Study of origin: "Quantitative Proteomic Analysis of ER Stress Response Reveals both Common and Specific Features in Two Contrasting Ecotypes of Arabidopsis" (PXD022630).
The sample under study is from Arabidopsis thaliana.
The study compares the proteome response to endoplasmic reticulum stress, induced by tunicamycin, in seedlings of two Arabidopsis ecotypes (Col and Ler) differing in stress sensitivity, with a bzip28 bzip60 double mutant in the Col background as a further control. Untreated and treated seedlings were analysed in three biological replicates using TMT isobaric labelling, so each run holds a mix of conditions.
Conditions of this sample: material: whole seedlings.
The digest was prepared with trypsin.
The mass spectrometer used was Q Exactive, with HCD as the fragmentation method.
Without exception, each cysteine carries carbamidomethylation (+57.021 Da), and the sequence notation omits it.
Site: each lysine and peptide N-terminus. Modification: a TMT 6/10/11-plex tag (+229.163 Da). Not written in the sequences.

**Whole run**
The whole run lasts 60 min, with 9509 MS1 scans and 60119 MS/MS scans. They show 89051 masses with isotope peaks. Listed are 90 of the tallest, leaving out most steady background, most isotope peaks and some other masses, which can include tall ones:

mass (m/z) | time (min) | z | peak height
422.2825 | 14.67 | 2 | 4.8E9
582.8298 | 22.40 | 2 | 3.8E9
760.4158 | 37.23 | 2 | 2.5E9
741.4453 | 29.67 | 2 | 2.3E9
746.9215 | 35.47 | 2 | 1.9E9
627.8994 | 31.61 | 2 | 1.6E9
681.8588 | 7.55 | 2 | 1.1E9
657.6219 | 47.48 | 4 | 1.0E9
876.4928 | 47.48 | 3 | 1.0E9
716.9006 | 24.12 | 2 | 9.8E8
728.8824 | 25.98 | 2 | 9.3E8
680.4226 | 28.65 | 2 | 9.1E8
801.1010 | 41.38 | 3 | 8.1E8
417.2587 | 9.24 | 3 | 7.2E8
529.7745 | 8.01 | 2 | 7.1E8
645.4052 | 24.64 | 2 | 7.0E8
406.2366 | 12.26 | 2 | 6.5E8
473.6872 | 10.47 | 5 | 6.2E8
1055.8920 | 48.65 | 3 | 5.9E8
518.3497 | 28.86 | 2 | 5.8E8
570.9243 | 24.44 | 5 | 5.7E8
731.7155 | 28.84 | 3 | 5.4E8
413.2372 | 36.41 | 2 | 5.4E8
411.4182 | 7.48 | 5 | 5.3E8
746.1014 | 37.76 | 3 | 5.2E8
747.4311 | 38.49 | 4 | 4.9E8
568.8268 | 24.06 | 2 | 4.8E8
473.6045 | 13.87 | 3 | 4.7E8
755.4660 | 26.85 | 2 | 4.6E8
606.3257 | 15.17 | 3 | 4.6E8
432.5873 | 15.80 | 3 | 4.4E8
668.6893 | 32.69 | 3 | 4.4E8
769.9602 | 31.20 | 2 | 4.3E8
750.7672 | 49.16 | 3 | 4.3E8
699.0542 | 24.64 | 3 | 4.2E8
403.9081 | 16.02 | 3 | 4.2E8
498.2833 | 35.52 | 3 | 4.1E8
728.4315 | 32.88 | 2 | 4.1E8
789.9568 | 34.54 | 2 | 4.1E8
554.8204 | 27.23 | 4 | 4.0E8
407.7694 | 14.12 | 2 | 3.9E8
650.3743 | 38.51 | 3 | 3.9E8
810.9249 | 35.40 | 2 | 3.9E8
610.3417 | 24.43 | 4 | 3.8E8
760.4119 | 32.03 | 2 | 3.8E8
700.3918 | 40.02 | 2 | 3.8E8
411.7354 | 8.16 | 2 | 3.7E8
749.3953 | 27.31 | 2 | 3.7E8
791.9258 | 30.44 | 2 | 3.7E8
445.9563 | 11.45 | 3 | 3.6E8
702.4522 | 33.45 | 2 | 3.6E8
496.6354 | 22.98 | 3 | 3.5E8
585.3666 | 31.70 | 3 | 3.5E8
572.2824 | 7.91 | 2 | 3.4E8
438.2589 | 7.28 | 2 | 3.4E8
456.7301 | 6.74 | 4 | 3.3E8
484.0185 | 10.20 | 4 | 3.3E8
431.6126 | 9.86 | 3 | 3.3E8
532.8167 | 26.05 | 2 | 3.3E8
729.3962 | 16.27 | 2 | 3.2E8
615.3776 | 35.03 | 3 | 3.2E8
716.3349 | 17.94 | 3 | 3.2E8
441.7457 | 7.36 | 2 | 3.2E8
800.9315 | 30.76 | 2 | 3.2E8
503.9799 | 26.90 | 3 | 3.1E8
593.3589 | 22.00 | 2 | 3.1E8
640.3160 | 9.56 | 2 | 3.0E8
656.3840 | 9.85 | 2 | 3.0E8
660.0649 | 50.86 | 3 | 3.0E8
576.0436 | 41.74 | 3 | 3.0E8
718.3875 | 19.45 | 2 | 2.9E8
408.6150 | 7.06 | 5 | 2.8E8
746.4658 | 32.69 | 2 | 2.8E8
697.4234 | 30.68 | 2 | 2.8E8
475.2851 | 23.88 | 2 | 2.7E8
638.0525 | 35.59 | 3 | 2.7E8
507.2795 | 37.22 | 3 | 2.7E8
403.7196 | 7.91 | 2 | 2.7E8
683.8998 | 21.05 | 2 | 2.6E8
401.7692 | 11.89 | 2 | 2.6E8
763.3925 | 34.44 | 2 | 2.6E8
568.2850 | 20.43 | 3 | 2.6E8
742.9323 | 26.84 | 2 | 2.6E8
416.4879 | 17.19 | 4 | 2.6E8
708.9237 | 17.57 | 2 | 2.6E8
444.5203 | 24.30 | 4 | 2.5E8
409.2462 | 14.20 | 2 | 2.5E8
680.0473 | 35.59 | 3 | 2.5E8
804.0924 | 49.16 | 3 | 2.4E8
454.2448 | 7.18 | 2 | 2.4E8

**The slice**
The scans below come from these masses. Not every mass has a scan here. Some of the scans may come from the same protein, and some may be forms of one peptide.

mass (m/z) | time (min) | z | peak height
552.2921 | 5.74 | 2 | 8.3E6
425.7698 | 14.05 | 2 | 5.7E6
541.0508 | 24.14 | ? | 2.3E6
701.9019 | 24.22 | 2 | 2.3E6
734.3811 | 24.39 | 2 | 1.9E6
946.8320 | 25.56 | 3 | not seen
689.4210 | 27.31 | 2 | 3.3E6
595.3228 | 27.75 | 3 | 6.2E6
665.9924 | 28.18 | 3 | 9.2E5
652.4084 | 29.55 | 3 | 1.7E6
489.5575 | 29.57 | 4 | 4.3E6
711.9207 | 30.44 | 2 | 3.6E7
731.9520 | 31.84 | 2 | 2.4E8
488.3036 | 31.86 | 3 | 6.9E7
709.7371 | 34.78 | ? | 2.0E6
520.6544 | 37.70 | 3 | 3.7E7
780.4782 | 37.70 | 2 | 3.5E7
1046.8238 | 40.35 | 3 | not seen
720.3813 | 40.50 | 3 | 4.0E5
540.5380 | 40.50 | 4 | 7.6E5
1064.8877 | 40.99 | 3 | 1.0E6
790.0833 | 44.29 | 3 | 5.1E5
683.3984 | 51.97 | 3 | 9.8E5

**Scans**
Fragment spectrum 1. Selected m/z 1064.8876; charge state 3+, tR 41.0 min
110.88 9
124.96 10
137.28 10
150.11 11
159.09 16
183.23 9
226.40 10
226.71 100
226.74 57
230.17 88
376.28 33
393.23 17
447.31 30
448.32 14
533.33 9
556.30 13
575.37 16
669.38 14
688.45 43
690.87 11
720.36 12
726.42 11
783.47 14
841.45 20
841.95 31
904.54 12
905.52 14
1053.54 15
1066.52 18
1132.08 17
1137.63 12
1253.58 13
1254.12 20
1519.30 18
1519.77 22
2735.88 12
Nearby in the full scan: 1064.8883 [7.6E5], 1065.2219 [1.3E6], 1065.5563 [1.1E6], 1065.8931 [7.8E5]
First choice: YYLLTNRPEVSDTSFSWTDLQAK
Match confidence: highly likely, 90%
Peak labels: 376.28 [y1]; 447.31 [y2]; 575.37 [y3]; 688.45 [y4]; 393.23 [b1]; 556.30 [b2]; 669.38 [b3]; 159.09 [imm. W]; 230.17 [cleaved tag]; 448.32 [y2 iso1]

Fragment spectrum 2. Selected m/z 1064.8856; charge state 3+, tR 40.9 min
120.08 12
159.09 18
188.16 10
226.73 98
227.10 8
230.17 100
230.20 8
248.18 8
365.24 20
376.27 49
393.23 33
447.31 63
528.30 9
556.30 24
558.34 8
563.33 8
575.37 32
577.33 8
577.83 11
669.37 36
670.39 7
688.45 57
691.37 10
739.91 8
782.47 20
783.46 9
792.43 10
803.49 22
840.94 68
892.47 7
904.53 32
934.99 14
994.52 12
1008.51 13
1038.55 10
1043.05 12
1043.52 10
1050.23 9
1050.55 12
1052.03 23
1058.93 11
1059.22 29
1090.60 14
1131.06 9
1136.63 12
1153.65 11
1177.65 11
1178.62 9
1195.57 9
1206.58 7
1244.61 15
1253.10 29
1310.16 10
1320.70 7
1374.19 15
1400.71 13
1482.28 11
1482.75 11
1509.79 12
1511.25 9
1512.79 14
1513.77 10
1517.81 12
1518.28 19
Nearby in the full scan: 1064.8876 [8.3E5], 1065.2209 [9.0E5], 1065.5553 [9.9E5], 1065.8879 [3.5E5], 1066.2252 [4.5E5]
Same precursor as scan 1 and at about the same time. Recurring here: scan 1's b1, b2, b3, y1, y2, y3 and y4.
First choice: YYLLTNRPEVSDTSFSWTDLQAK
Match confidence: almost certain, 99%
Peak labels: 376.27 [y1]; 447.31 [y2]; 575.37 [y3]; 688.45 [y4]; 803.49 [y5]; 904.53 [y6]; 1090.60 [y7]; 1177.65 [y8]; 1512.79 [y11]; 1400.71 [y22++]; 393.23 [b1]; 556.30 [b2]; 669.37 [b3]; 782.47 [b4]; 1153.65 [b7]; 577.33 [b7++]; 739.91 [b10++]; 840.94 [b12++]; 934.99 [b14++]; 1008.51 [b15++]; 1052.03 [b16++]; 1195.57 [b18++]; 1253.10 [b19++]; 558.34 [y3-NH3]; 1310.16 [y21-H2O++]; 1136.63 [b7-NH3]; 1043.05 [b16-H2O++]; 1043.52 [b16-NH3++]; 1244.61 [b19-NH3++]; 365.24 [a1]; 528.30 [a2]; 1059.22 [prec-NH3+++]; 227.10 [internal PE]; 120.08 [imm. F]; 159.09 [imm. W]; 230.17 [cleaved tag]; 783.46 [b4 iso1]

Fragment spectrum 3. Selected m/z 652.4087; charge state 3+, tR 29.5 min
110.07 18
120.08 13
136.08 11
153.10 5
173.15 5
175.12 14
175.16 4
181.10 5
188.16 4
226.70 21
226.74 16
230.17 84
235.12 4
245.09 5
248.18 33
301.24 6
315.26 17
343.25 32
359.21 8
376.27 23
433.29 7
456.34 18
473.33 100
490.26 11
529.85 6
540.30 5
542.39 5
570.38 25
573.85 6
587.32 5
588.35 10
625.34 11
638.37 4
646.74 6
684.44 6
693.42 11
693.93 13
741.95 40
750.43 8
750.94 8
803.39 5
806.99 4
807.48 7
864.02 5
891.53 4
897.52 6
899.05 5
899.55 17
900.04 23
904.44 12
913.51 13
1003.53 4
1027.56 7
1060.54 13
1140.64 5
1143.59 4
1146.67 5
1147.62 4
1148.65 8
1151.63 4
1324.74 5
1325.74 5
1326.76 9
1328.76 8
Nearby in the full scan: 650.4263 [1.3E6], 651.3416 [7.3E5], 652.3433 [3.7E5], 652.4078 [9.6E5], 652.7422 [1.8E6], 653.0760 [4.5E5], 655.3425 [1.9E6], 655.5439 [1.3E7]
First choice: LLNPTELKDPK
Match confidence: almost certain, 99%
Peak labels: 376.27 [y1]; 473.33 [y2]; 588.35 [y3]; 529.85 [y5++]; 693.42 [y8++]; 750.43 [y9++]; 806.99 [y10++]; 343.25 [b1]; 456.34 [b2]; 570.38 [b3]; 897.52 [b6]; 684.44 [b8++]; 741.95 [b9++]; 315.26 [a1]; 542.39 [a3]; 913.51 [internal PTELKD]; 230.17 [cleaved tag]; 693.93 [y8++ iso1]; 750.94 [y9++ iso1]; 807.48 [y10++ iso1]

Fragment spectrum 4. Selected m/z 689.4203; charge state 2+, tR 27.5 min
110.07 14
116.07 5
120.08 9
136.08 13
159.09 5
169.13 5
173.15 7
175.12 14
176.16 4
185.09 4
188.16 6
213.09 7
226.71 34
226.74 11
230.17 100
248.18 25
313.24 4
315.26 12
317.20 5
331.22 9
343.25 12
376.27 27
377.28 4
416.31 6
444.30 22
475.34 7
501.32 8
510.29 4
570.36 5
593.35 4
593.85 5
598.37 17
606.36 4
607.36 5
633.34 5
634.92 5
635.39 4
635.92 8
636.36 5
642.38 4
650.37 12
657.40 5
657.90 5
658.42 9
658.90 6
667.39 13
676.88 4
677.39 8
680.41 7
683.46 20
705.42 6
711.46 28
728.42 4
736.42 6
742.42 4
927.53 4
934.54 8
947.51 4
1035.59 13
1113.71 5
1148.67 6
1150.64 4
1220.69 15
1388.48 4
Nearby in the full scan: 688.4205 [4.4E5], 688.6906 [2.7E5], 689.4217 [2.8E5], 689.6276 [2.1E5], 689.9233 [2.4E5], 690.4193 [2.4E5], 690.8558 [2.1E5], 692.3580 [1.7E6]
First choice: LTGPIPPQIGR
Match confidence: highly likely, 85%
Peak labels: 175.12 [y1]; 667.39 [y6]; 934.54 [y9]; 1035.59 [y10]; 343.25 [b1]; 444.30 [b2]; 501.32 [b3]; 598.37 [b4]; 711.46 [b5]; 650.37 [y6-NH3]; 315.26 [a1]; 416.31 [a2]; 683.46 [a5]; 230.17 [cleaved tag]

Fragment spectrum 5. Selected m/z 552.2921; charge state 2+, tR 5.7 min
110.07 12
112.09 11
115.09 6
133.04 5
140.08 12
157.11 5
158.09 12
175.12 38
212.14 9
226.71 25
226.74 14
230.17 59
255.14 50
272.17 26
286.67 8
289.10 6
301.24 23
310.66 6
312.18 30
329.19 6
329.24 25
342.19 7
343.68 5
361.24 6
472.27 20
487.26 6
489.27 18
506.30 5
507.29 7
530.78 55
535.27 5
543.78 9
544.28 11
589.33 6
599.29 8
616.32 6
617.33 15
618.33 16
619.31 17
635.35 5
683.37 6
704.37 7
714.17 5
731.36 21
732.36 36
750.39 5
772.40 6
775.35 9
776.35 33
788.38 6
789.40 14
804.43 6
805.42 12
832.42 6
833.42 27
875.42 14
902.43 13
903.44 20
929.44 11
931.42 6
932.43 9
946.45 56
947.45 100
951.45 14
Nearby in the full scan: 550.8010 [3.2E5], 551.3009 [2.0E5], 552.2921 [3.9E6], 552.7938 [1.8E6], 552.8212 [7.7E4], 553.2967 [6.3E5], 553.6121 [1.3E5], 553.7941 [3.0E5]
First choice: VCQNTPR
Match confidence: almost certain, 99%
Peak labels: 175.12 [y1]; 272.17 [y2]; 487.26 [y4]; 775.35 [y6]; 329.24 [b1]; 489.27 [b2]; 617.33 [b3]; 731.36 [b4]; 832.42 [b5]; 157.11 [y1-H2O]; 158.09 [y1-NH3]; 255.14 [y2-NH3]; 301.24 [a1]; 589.33 [a3]; 543.78 [prec-NH3++]; 112.09 [imm. R-NH3]; 133.04 [imm. C(cam)]; 230.17 [cleaved tag]; 544.28 [prec-NH3++ iso1]

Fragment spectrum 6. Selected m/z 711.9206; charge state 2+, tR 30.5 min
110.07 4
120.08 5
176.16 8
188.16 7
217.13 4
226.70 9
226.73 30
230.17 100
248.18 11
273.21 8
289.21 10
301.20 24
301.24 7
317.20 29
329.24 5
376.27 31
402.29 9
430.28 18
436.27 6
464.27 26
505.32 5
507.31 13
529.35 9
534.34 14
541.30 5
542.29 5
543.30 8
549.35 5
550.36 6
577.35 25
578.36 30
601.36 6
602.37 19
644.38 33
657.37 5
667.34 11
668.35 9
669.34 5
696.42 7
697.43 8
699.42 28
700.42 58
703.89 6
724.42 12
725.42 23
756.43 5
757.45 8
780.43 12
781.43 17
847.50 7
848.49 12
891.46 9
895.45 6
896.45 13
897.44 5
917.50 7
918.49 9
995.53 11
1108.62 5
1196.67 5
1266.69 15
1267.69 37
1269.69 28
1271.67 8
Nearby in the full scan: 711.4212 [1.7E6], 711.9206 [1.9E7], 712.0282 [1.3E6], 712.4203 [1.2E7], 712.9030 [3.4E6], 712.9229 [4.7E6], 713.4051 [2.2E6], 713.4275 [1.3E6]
First choice: AYLFPPEK
Match confidence: almost certain, 99%
Peak labels: 376.27 [y1]; 505.32 [y2]; 602.37 [y3]; 699.42 [y4]; 301.20 [b1]; 464.27 [b2]; 577.35 [b3]; 724.42 [b4]; 273.21 [a1]; 436.27 [a2]; 549.35 [a3]; 696.42 [a4]; 120.08 [imm. F]; 230.17 [cleaved tag]

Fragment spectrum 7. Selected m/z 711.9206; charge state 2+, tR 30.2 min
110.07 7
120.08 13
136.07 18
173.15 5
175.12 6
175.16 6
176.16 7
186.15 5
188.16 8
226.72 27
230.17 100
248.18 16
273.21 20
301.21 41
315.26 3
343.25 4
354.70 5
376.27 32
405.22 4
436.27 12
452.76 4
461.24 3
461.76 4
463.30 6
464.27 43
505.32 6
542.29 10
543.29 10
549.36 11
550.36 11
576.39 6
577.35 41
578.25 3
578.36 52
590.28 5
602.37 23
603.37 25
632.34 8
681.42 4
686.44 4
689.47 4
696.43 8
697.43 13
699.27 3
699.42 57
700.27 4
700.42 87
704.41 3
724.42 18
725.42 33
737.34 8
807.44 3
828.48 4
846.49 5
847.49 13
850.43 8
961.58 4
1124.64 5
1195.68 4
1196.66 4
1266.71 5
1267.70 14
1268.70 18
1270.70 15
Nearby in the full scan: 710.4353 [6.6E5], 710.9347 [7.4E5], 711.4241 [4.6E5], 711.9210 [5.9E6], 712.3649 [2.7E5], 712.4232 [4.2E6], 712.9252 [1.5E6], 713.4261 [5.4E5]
The same precursor as scan 6 and at about the same time. Recurring here: that scan's b1, b2, b3, b4, y1, y2, y3 and y4.
First choice: AYLFPPEK
Match confidence: almost certain, 99%
Peak labels: 376.27 [y1]; 505.32 [y2]; 602.37 [y3]; 699.42 [y4]; 846.49 [y5]; 301.21 [b1]; 464.27 [b2]; 577.35 [b3]; 724.42 [b4]; 828.48 [y5-H2O]; 273.21 [a1]; 436.27 [a2]; 549.36 [a3]; 696.43 [a4]; 120.08 [imm. F]; 136.07 [imm. Y]; 230.17 [cleaved tag]

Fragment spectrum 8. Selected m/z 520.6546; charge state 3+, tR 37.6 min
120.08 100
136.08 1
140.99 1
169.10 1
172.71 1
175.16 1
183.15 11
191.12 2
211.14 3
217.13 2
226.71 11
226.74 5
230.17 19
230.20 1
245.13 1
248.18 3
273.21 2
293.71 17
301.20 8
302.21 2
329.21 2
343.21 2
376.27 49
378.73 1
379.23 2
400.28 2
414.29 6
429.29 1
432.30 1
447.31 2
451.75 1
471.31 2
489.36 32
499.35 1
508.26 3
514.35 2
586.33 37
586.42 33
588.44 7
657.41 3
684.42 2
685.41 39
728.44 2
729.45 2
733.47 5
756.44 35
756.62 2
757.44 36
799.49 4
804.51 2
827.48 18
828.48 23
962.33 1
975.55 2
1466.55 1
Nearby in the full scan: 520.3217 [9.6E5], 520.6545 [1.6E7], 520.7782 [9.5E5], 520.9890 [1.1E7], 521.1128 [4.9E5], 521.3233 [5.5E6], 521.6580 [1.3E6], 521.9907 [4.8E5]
First choice: AIGDVAAFPLK
Match confidence: almost certain, 99%
Peak labels: 376.27 [y1]; 489.36 [y2]; 586.42 [y3]; 293.71 [y3++]; 733.47 [y4]; 804.51 [y5]; 301.20 [b1]; 414.29 [b2]; 471.31 [b3]; 586.33 [b4]; 685.41 [b5]; 756.44 [b6]; 827.48 [b7]; 273.21 [a1]; 657.41 [a5]; 728.44 [a6]; 799.49 [a7]; 183.15 [internal PL-CO]; 211.14 [internal PL]; 217.13 [internal FP-CO]; 245.13 [internal FP]; 120.08 [imm. F]; 230.17 [cleaved tag]; 302.21 [b1 iso1]; 729.45 [a6 iso1]

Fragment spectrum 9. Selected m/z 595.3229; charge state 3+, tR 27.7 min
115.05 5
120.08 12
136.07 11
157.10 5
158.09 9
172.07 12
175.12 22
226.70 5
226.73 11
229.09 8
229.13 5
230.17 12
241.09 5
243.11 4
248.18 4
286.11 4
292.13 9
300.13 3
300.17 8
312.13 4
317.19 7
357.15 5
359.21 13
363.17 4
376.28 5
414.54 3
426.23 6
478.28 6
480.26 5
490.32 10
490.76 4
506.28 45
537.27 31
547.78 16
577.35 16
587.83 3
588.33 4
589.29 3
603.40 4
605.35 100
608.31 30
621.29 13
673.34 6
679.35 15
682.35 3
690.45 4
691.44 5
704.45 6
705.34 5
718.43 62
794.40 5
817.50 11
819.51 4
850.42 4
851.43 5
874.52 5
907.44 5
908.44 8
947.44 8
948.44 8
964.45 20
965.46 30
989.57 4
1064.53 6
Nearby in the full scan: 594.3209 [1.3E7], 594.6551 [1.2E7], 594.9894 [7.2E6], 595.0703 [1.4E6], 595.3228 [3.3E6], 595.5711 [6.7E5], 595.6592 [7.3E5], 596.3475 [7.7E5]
First choice: EFVIVGGGNAAGYAAR as its M+3 isotope
Match confidence: almost certain, 99%
Peak labels: 175.12 [y1]; 317.19 [y3]; 480.26 [y4]; 537.27 [y5]; 608.31 [y6]; 679.35 [y7]; 850.42 [y9]; 907.44 [y10]; 964.45 [y11]; 359.21 [b1]; 506.28 [b2]; 605.35 [b3]; 718.43 [b4]; 817.50 [b5]; 874.52 [b6]; 158.09 [y1-NH3]; 229.13 [y2-NH3]; 300.17 [y3-NH3]; 478.28 [a2]; 577.35 [a3]; 690.45 [a4]; 115.05 [internal GG]; 157.10 [internal VG]; 172.07 [internal GN]; 229.09 [internal GGN]; 243.11 [internal GNA]; 286.11 [internal GGGN]; 292.13 [internal AGY]; 300.13 [internal GGNA]; 363.17 [internal AAGY]; 120.08 [imm. F]; 136.07 [imm. Y]; 230.17 [cleaved tag]; 691.44 [a4 iso1]; 851.43 [y9 iso1]; 908.44 [y10 iso1]; 965.46 [y11 iso1]

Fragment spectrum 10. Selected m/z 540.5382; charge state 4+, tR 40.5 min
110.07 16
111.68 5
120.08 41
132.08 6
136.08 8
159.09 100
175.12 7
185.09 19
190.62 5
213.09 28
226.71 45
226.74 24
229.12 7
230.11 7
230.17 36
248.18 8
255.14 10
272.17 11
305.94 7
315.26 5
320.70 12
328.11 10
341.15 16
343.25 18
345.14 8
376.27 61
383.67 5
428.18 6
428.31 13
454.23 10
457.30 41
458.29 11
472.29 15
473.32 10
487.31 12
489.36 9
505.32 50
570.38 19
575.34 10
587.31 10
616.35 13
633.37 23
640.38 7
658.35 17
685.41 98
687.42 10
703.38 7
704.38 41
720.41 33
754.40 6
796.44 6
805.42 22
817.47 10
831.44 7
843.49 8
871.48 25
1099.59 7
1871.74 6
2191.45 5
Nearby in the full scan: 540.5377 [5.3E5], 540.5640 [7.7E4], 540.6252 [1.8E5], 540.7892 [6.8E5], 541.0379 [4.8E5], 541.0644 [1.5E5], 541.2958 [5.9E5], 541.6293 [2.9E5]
First choice: LNLDWIDPDQSQEK
Match confidence: almost certain, 99%
Peak labels: 376.27 [y1]; 505.32 [y2]; 633.37 [y3]; 720.41 [y4]; 343.25 [b1]; 457.30 [b2]; 570.38 [b3]; 685.41 [b4]; 871.48 [b5]; 1099.59 [b7]; 487.31 [y2-H2O]; 616.35 [y3-NH3]; 703.38 [y4-NH3]; 831.44 [y5-NH3]; 315.26 [a1]; 843.49 [a5]; 185.09 [internal DP-CO]; 213.09 [internal DP]; 229.12 [internal LD]; 328.11 [internal DPD]; 341.15 [internal PDQ]; 345.14 [internal SQE]; 428.18 [internal PDQS]; 159.09 [imm. W]; 230.17 [cleaved tag]; 458.29 [b2 iso1]

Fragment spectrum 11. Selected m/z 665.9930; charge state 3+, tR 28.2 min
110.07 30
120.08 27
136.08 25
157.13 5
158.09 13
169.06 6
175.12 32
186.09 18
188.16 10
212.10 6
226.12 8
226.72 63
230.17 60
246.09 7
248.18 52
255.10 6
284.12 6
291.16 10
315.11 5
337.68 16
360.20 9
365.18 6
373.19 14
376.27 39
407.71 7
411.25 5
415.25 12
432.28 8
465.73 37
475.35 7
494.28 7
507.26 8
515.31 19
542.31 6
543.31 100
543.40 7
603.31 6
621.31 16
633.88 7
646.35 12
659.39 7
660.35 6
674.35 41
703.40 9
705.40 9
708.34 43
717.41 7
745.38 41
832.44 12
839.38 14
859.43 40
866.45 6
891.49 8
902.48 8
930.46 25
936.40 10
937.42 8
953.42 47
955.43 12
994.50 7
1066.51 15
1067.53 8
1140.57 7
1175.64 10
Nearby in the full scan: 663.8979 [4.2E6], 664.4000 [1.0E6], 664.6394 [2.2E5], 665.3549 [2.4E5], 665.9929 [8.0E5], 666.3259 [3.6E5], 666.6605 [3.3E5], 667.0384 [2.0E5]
First choice: ANQMANALNMSNFANR
Match confidence: almost certain, 99%
Peak labels: 175.12 [y1]; 360.20 [y3]; 507.26 [y4]; 621.31 [y5]; 708.34 [y6]; 839.38 [y7]; 953.42 [y8]; 1066.51 [y9]; 415.25 [b2]; 543.31 [b3]; 674.35 [b4]; 745.38 [b5]; 859.43 [b6]; 930.46 [b7]; 158.09 [y1-NH3]; 936.40 [y8-NH3]; 1140.57 [b9-NH3]; 515.31 [a3]; 646.35 [a4]; 186.09 [internal AN]; 246.09 [internal NM]; 120.08 [imm. F]; 230.17 [cleaved tag]; 937.42 [y8-NH3 iso1]

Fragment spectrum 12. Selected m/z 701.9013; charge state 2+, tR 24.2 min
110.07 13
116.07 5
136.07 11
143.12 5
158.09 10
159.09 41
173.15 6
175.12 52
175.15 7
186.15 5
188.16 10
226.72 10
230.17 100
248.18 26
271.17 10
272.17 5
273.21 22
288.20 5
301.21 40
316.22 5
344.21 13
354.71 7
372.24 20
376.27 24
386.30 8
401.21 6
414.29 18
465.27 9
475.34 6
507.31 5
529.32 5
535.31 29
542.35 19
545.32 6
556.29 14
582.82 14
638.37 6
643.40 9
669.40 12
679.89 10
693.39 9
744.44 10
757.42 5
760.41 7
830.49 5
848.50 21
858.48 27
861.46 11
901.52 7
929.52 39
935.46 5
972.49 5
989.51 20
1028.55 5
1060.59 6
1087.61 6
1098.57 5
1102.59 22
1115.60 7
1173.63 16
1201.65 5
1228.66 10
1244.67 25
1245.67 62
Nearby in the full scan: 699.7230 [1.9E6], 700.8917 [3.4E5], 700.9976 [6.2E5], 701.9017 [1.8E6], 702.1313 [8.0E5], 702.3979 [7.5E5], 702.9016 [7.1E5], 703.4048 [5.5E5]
First choice: AIQTTNAWLR
Match confidence: almost certain, 99%
Peak labels: 175.12 [y1]; 288.20 [y2]; 545.32 [y4]; 760.41 [y6]; 861.46 [y7]; 989.51 [y8]; 1102.59 [y9]; 301.21 [b1]; 414.29 [b2]; 542.35 [b3]; 643.40 [b4]; 744.44 [b5]; 858.48 [b6]; 929.52 [b7]; 1115.60 [b8]; 158.09 [y1-NH3]; 271.17 [y2-NH3]; 972.49 [y8-NH3]; 1098.57 [b8-NH3]; 273.21 [a1]; 386.30 [a2]; 830.49 [a6]; 901.52 [a7]; 1087.61 [a8]; 693.39 [prec-NH3++]; 159.09 [imm. W]; 230.17 [cleaved tag]

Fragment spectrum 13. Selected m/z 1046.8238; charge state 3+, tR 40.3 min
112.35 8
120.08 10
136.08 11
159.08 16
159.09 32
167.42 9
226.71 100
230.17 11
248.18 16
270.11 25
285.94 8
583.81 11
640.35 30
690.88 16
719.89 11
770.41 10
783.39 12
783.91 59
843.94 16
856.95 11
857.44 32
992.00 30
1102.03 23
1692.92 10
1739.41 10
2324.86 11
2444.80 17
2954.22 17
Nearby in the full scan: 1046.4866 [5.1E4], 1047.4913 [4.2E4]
First choice: unidentified

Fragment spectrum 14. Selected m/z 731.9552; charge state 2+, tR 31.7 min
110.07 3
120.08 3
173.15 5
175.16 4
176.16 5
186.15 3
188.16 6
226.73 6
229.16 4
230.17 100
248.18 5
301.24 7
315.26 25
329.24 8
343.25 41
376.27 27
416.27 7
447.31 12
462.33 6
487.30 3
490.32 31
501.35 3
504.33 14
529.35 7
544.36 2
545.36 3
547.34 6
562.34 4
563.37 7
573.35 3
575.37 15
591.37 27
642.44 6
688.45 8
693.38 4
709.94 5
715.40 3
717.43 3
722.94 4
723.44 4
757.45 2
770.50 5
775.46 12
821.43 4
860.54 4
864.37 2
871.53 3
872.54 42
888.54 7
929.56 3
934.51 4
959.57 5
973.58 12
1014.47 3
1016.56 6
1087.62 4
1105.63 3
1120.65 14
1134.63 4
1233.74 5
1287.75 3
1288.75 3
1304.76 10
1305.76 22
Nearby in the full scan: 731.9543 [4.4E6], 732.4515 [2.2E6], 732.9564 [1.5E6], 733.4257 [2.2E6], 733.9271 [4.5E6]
First choice: LFTPSLAQK
Match confidence: almost certain, 99%
Peak labels: 376.27 [y1]; 504.33 [y2]; 575.37 [y3]; 688.45 [y4]; 872.54 [y6]; 973.58 [y7]; 1120.65 [y8]; 343.25 [b1]; 490.32 [b2]; 591.37 [b3]; 888.54 [b6]; 959.57 [b7]; 1087.62 [b8]; 573.35 [b3-H2O]; 757.45 [b5-H2O]; 315.26 [a1]; 462.33 [a2]; 563.37 [a3]; 860.54 [a6]; 722.94 [prec-H2O++]; 723.44 [prec-NH3++]; 120.08 [imm. F]; 230.17 [cleaved tag]

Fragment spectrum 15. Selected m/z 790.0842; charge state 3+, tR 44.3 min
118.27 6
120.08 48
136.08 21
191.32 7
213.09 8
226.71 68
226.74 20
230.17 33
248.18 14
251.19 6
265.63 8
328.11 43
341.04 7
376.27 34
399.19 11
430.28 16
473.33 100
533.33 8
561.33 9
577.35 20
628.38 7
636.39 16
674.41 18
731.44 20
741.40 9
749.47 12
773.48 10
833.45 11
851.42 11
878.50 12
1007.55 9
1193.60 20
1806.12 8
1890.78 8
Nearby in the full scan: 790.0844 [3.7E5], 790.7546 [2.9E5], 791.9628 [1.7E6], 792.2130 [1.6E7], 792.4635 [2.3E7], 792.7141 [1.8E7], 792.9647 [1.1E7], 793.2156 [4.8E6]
First choice: VTFPGFEGEPDDVLYPK
Match confidence: almost certain, 99%
Peak labels: 376.27 [y1]; 473.33 [y2]; 636.39 [y3]; 749.47 [y4]; 430.28 [b2]; 577.35 [b3]; 674.41 [b4]; 878.50 [b6]; 1193.60 [b9]; 213.09 [internal PD]; 328.11 [internal PDD]; 120.08 [imm. F]; 136.08 [imm. Y]; 230.17 [cleaved tag]

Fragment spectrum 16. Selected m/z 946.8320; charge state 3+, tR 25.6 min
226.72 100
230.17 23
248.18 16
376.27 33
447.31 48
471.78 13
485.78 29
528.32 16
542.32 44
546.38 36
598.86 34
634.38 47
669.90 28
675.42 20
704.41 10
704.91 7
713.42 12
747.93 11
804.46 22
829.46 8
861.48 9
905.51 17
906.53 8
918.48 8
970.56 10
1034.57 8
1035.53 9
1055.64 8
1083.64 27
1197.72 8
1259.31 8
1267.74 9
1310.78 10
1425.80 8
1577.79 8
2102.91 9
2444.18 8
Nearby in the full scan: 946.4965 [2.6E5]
First choice: SRPEVTAIIAASSGSM[+15.9949]ETEEVAK as its M+1 isotope
Match confidence: almost certain, 99%
Peak labels: 376.27 [y1]; 447.31 [y2]; 546.38 [y3]; 675.42 [y4]; 804.46 [y5]; 905.51 [y6]; 1034.57 [y7]; 970.56 [b7]; 485.78 [b7++]; 1083.64 [b8]; 542.32 [b8++]; 598.86 [b9++]; 1267.74 [b10]; 634.38 [b10++]; 669.90 [b11++]; 1425.80 [b12]; 713.42 [b12++]; 1577.79 [y14-CH4SO]; 704.41 [b12-H2O++]; 704.91 [b12-NH3++]; 747.93 [b13-H2O++]; 2444.18 [b22-H2O]; 1055.64 [a8]; 230.17 [cleaved tag]; 906.53 [y6 iso1]

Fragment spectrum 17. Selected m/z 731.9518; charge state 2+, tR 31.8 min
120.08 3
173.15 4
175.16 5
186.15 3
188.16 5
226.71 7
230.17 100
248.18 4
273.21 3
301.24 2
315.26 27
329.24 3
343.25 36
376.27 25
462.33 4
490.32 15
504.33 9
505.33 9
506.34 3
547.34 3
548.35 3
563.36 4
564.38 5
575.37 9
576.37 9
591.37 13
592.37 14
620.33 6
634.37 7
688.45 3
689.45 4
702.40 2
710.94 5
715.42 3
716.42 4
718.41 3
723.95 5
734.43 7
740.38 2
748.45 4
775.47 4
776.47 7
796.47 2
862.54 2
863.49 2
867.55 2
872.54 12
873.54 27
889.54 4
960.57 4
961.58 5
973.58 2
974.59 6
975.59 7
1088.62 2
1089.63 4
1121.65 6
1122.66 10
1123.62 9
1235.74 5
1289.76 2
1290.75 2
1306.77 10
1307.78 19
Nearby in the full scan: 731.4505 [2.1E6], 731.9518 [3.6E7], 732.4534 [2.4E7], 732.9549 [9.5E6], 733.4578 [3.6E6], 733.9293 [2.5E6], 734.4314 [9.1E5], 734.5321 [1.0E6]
Same precursor as scan 14 and at about the same time. Recurring here: scan 14's b1, b2, b3, y1, y2, y3, y6 and y7.
First choice: LFTPSLAQK
Match confidence: almost certain, 99%
Peak labels: 376.27 [y1]; 504.33 [y2]; 575.37 [y3]; 872.54 [y6]; 973.58 [y7]; 343.25 [b1]; 490.32 [b2]; 591.37 [b3]; 315.26 [a1]; 462.33 [a2]; 120.08 [imm. F]; 230.17 [cleaved tag]

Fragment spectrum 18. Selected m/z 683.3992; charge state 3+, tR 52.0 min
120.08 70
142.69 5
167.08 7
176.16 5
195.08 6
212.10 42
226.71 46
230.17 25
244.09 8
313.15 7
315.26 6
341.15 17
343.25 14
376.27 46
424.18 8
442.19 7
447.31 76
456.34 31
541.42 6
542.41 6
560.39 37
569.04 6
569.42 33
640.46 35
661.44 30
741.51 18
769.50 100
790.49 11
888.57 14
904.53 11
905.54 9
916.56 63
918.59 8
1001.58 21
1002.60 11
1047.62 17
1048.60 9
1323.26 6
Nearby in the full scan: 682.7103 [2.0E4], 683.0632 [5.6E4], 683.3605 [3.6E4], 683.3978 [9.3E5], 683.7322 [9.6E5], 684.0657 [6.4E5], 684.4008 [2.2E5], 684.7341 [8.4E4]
First choice: LLIAEFMPNETLAK
Match confidence: almost certain, 99%
Peak labels: 376.27 [y1]; 447.31 [y2]; 560.39 [y3]; 661.44 [y4]; 790.49 [y5]; 904.53 [y6]; 1001.58 [y7]; 343.25 [b1]; 456.34 [b2]; 569.42 [b3]; 640.46 [b4]; 769.50 [b5]; 916.56 [b6]; 1047.62 [b7]; 315.26 [a1]; 541.42 [a3]; 741.51 [a5]; 888.57 [a6]; 212.10 [internal PN]; 244.09 [internal NE]; 341.15 [internal PNE]; 442.19 [internal PNET]; 120.08 [imm. F]; 230.17 [cleaved tag]; 905.54 [y6 iso1]; 1002.60 [y7 iso1]; 1048.60 [b7 iso1]

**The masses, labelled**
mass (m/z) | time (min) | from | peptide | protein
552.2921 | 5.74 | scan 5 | VCQNTPR | At4g13780
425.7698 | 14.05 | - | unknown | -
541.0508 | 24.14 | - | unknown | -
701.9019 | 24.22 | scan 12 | AIQTTNAWLR | At4g13780
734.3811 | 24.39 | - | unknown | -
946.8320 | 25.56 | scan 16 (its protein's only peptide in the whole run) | SRPEVTAIIAASSGSM[+15.9949]ETEEVAK as its M+1 isotope | TSC10A (rests on one peptide)
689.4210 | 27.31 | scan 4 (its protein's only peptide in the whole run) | LTGPIPPQIGR | MFB13.23 (rests on one peptide)
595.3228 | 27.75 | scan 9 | EFVIVGGGNAAGYAAR as its M+3 isotope | MDAR5
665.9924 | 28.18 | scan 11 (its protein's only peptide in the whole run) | ANQMANALNMSNFANR | SYP51 (rests on one peptide)
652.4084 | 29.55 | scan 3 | LLNPTELKDPK | At4g13780
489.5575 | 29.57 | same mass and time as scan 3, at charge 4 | LLNPTELKDPK | At4g13780
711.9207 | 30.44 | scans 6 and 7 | AYLFPPEK | MDAR5
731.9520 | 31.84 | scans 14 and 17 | LFTPSLAQK | MDAR5
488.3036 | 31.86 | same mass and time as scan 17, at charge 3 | LFTPSLAQK | MDAR5
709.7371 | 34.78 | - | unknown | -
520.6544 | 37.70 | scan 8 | AIGDVAAFPLK | MDAR5
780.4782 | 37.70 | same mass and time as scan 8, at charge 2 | AIGDVAAFPLK | MDAR5
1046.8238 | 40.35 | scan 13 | unknown | -
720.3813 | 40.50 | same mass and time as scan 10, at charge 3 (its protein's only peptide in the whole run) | LNLDWIDPDQSQEK | MJC20.7 (rests on one peptide)
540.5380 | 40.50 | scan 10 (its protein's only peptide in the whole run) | LNLDWIDPDQSQEK | MJC20.7 (rests on one peptide)
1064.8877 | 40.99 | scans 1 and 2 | YYLLTNRPEVSDTSFSWTDLQAK | At4g13780
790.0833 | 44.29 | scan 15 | VTFPGFEGEPDDVLYPK | a variant or close relative of At4g13780
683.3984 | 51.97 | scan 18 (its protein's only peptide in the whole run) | LLIAEFMPNETLAK | BSK8 (rests on one peptide)

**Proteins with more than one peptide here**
- Scans 1, 2, 3, 5, 12 and 15: 5 peptides of Methionine--tRNA ligase, cytoplasmic (At4g13780, Q9SVN5) or of its close relatives.
- Scans 6, 7, 8, 9, 14 and 17: 4 peptides of Monodehydroascorbate reductase, chloroplastic/mitochondrial (MDAR5, P92947). These scans cover residues 62-77, 108-115, 255-263 and 348-358 of its 493 residues.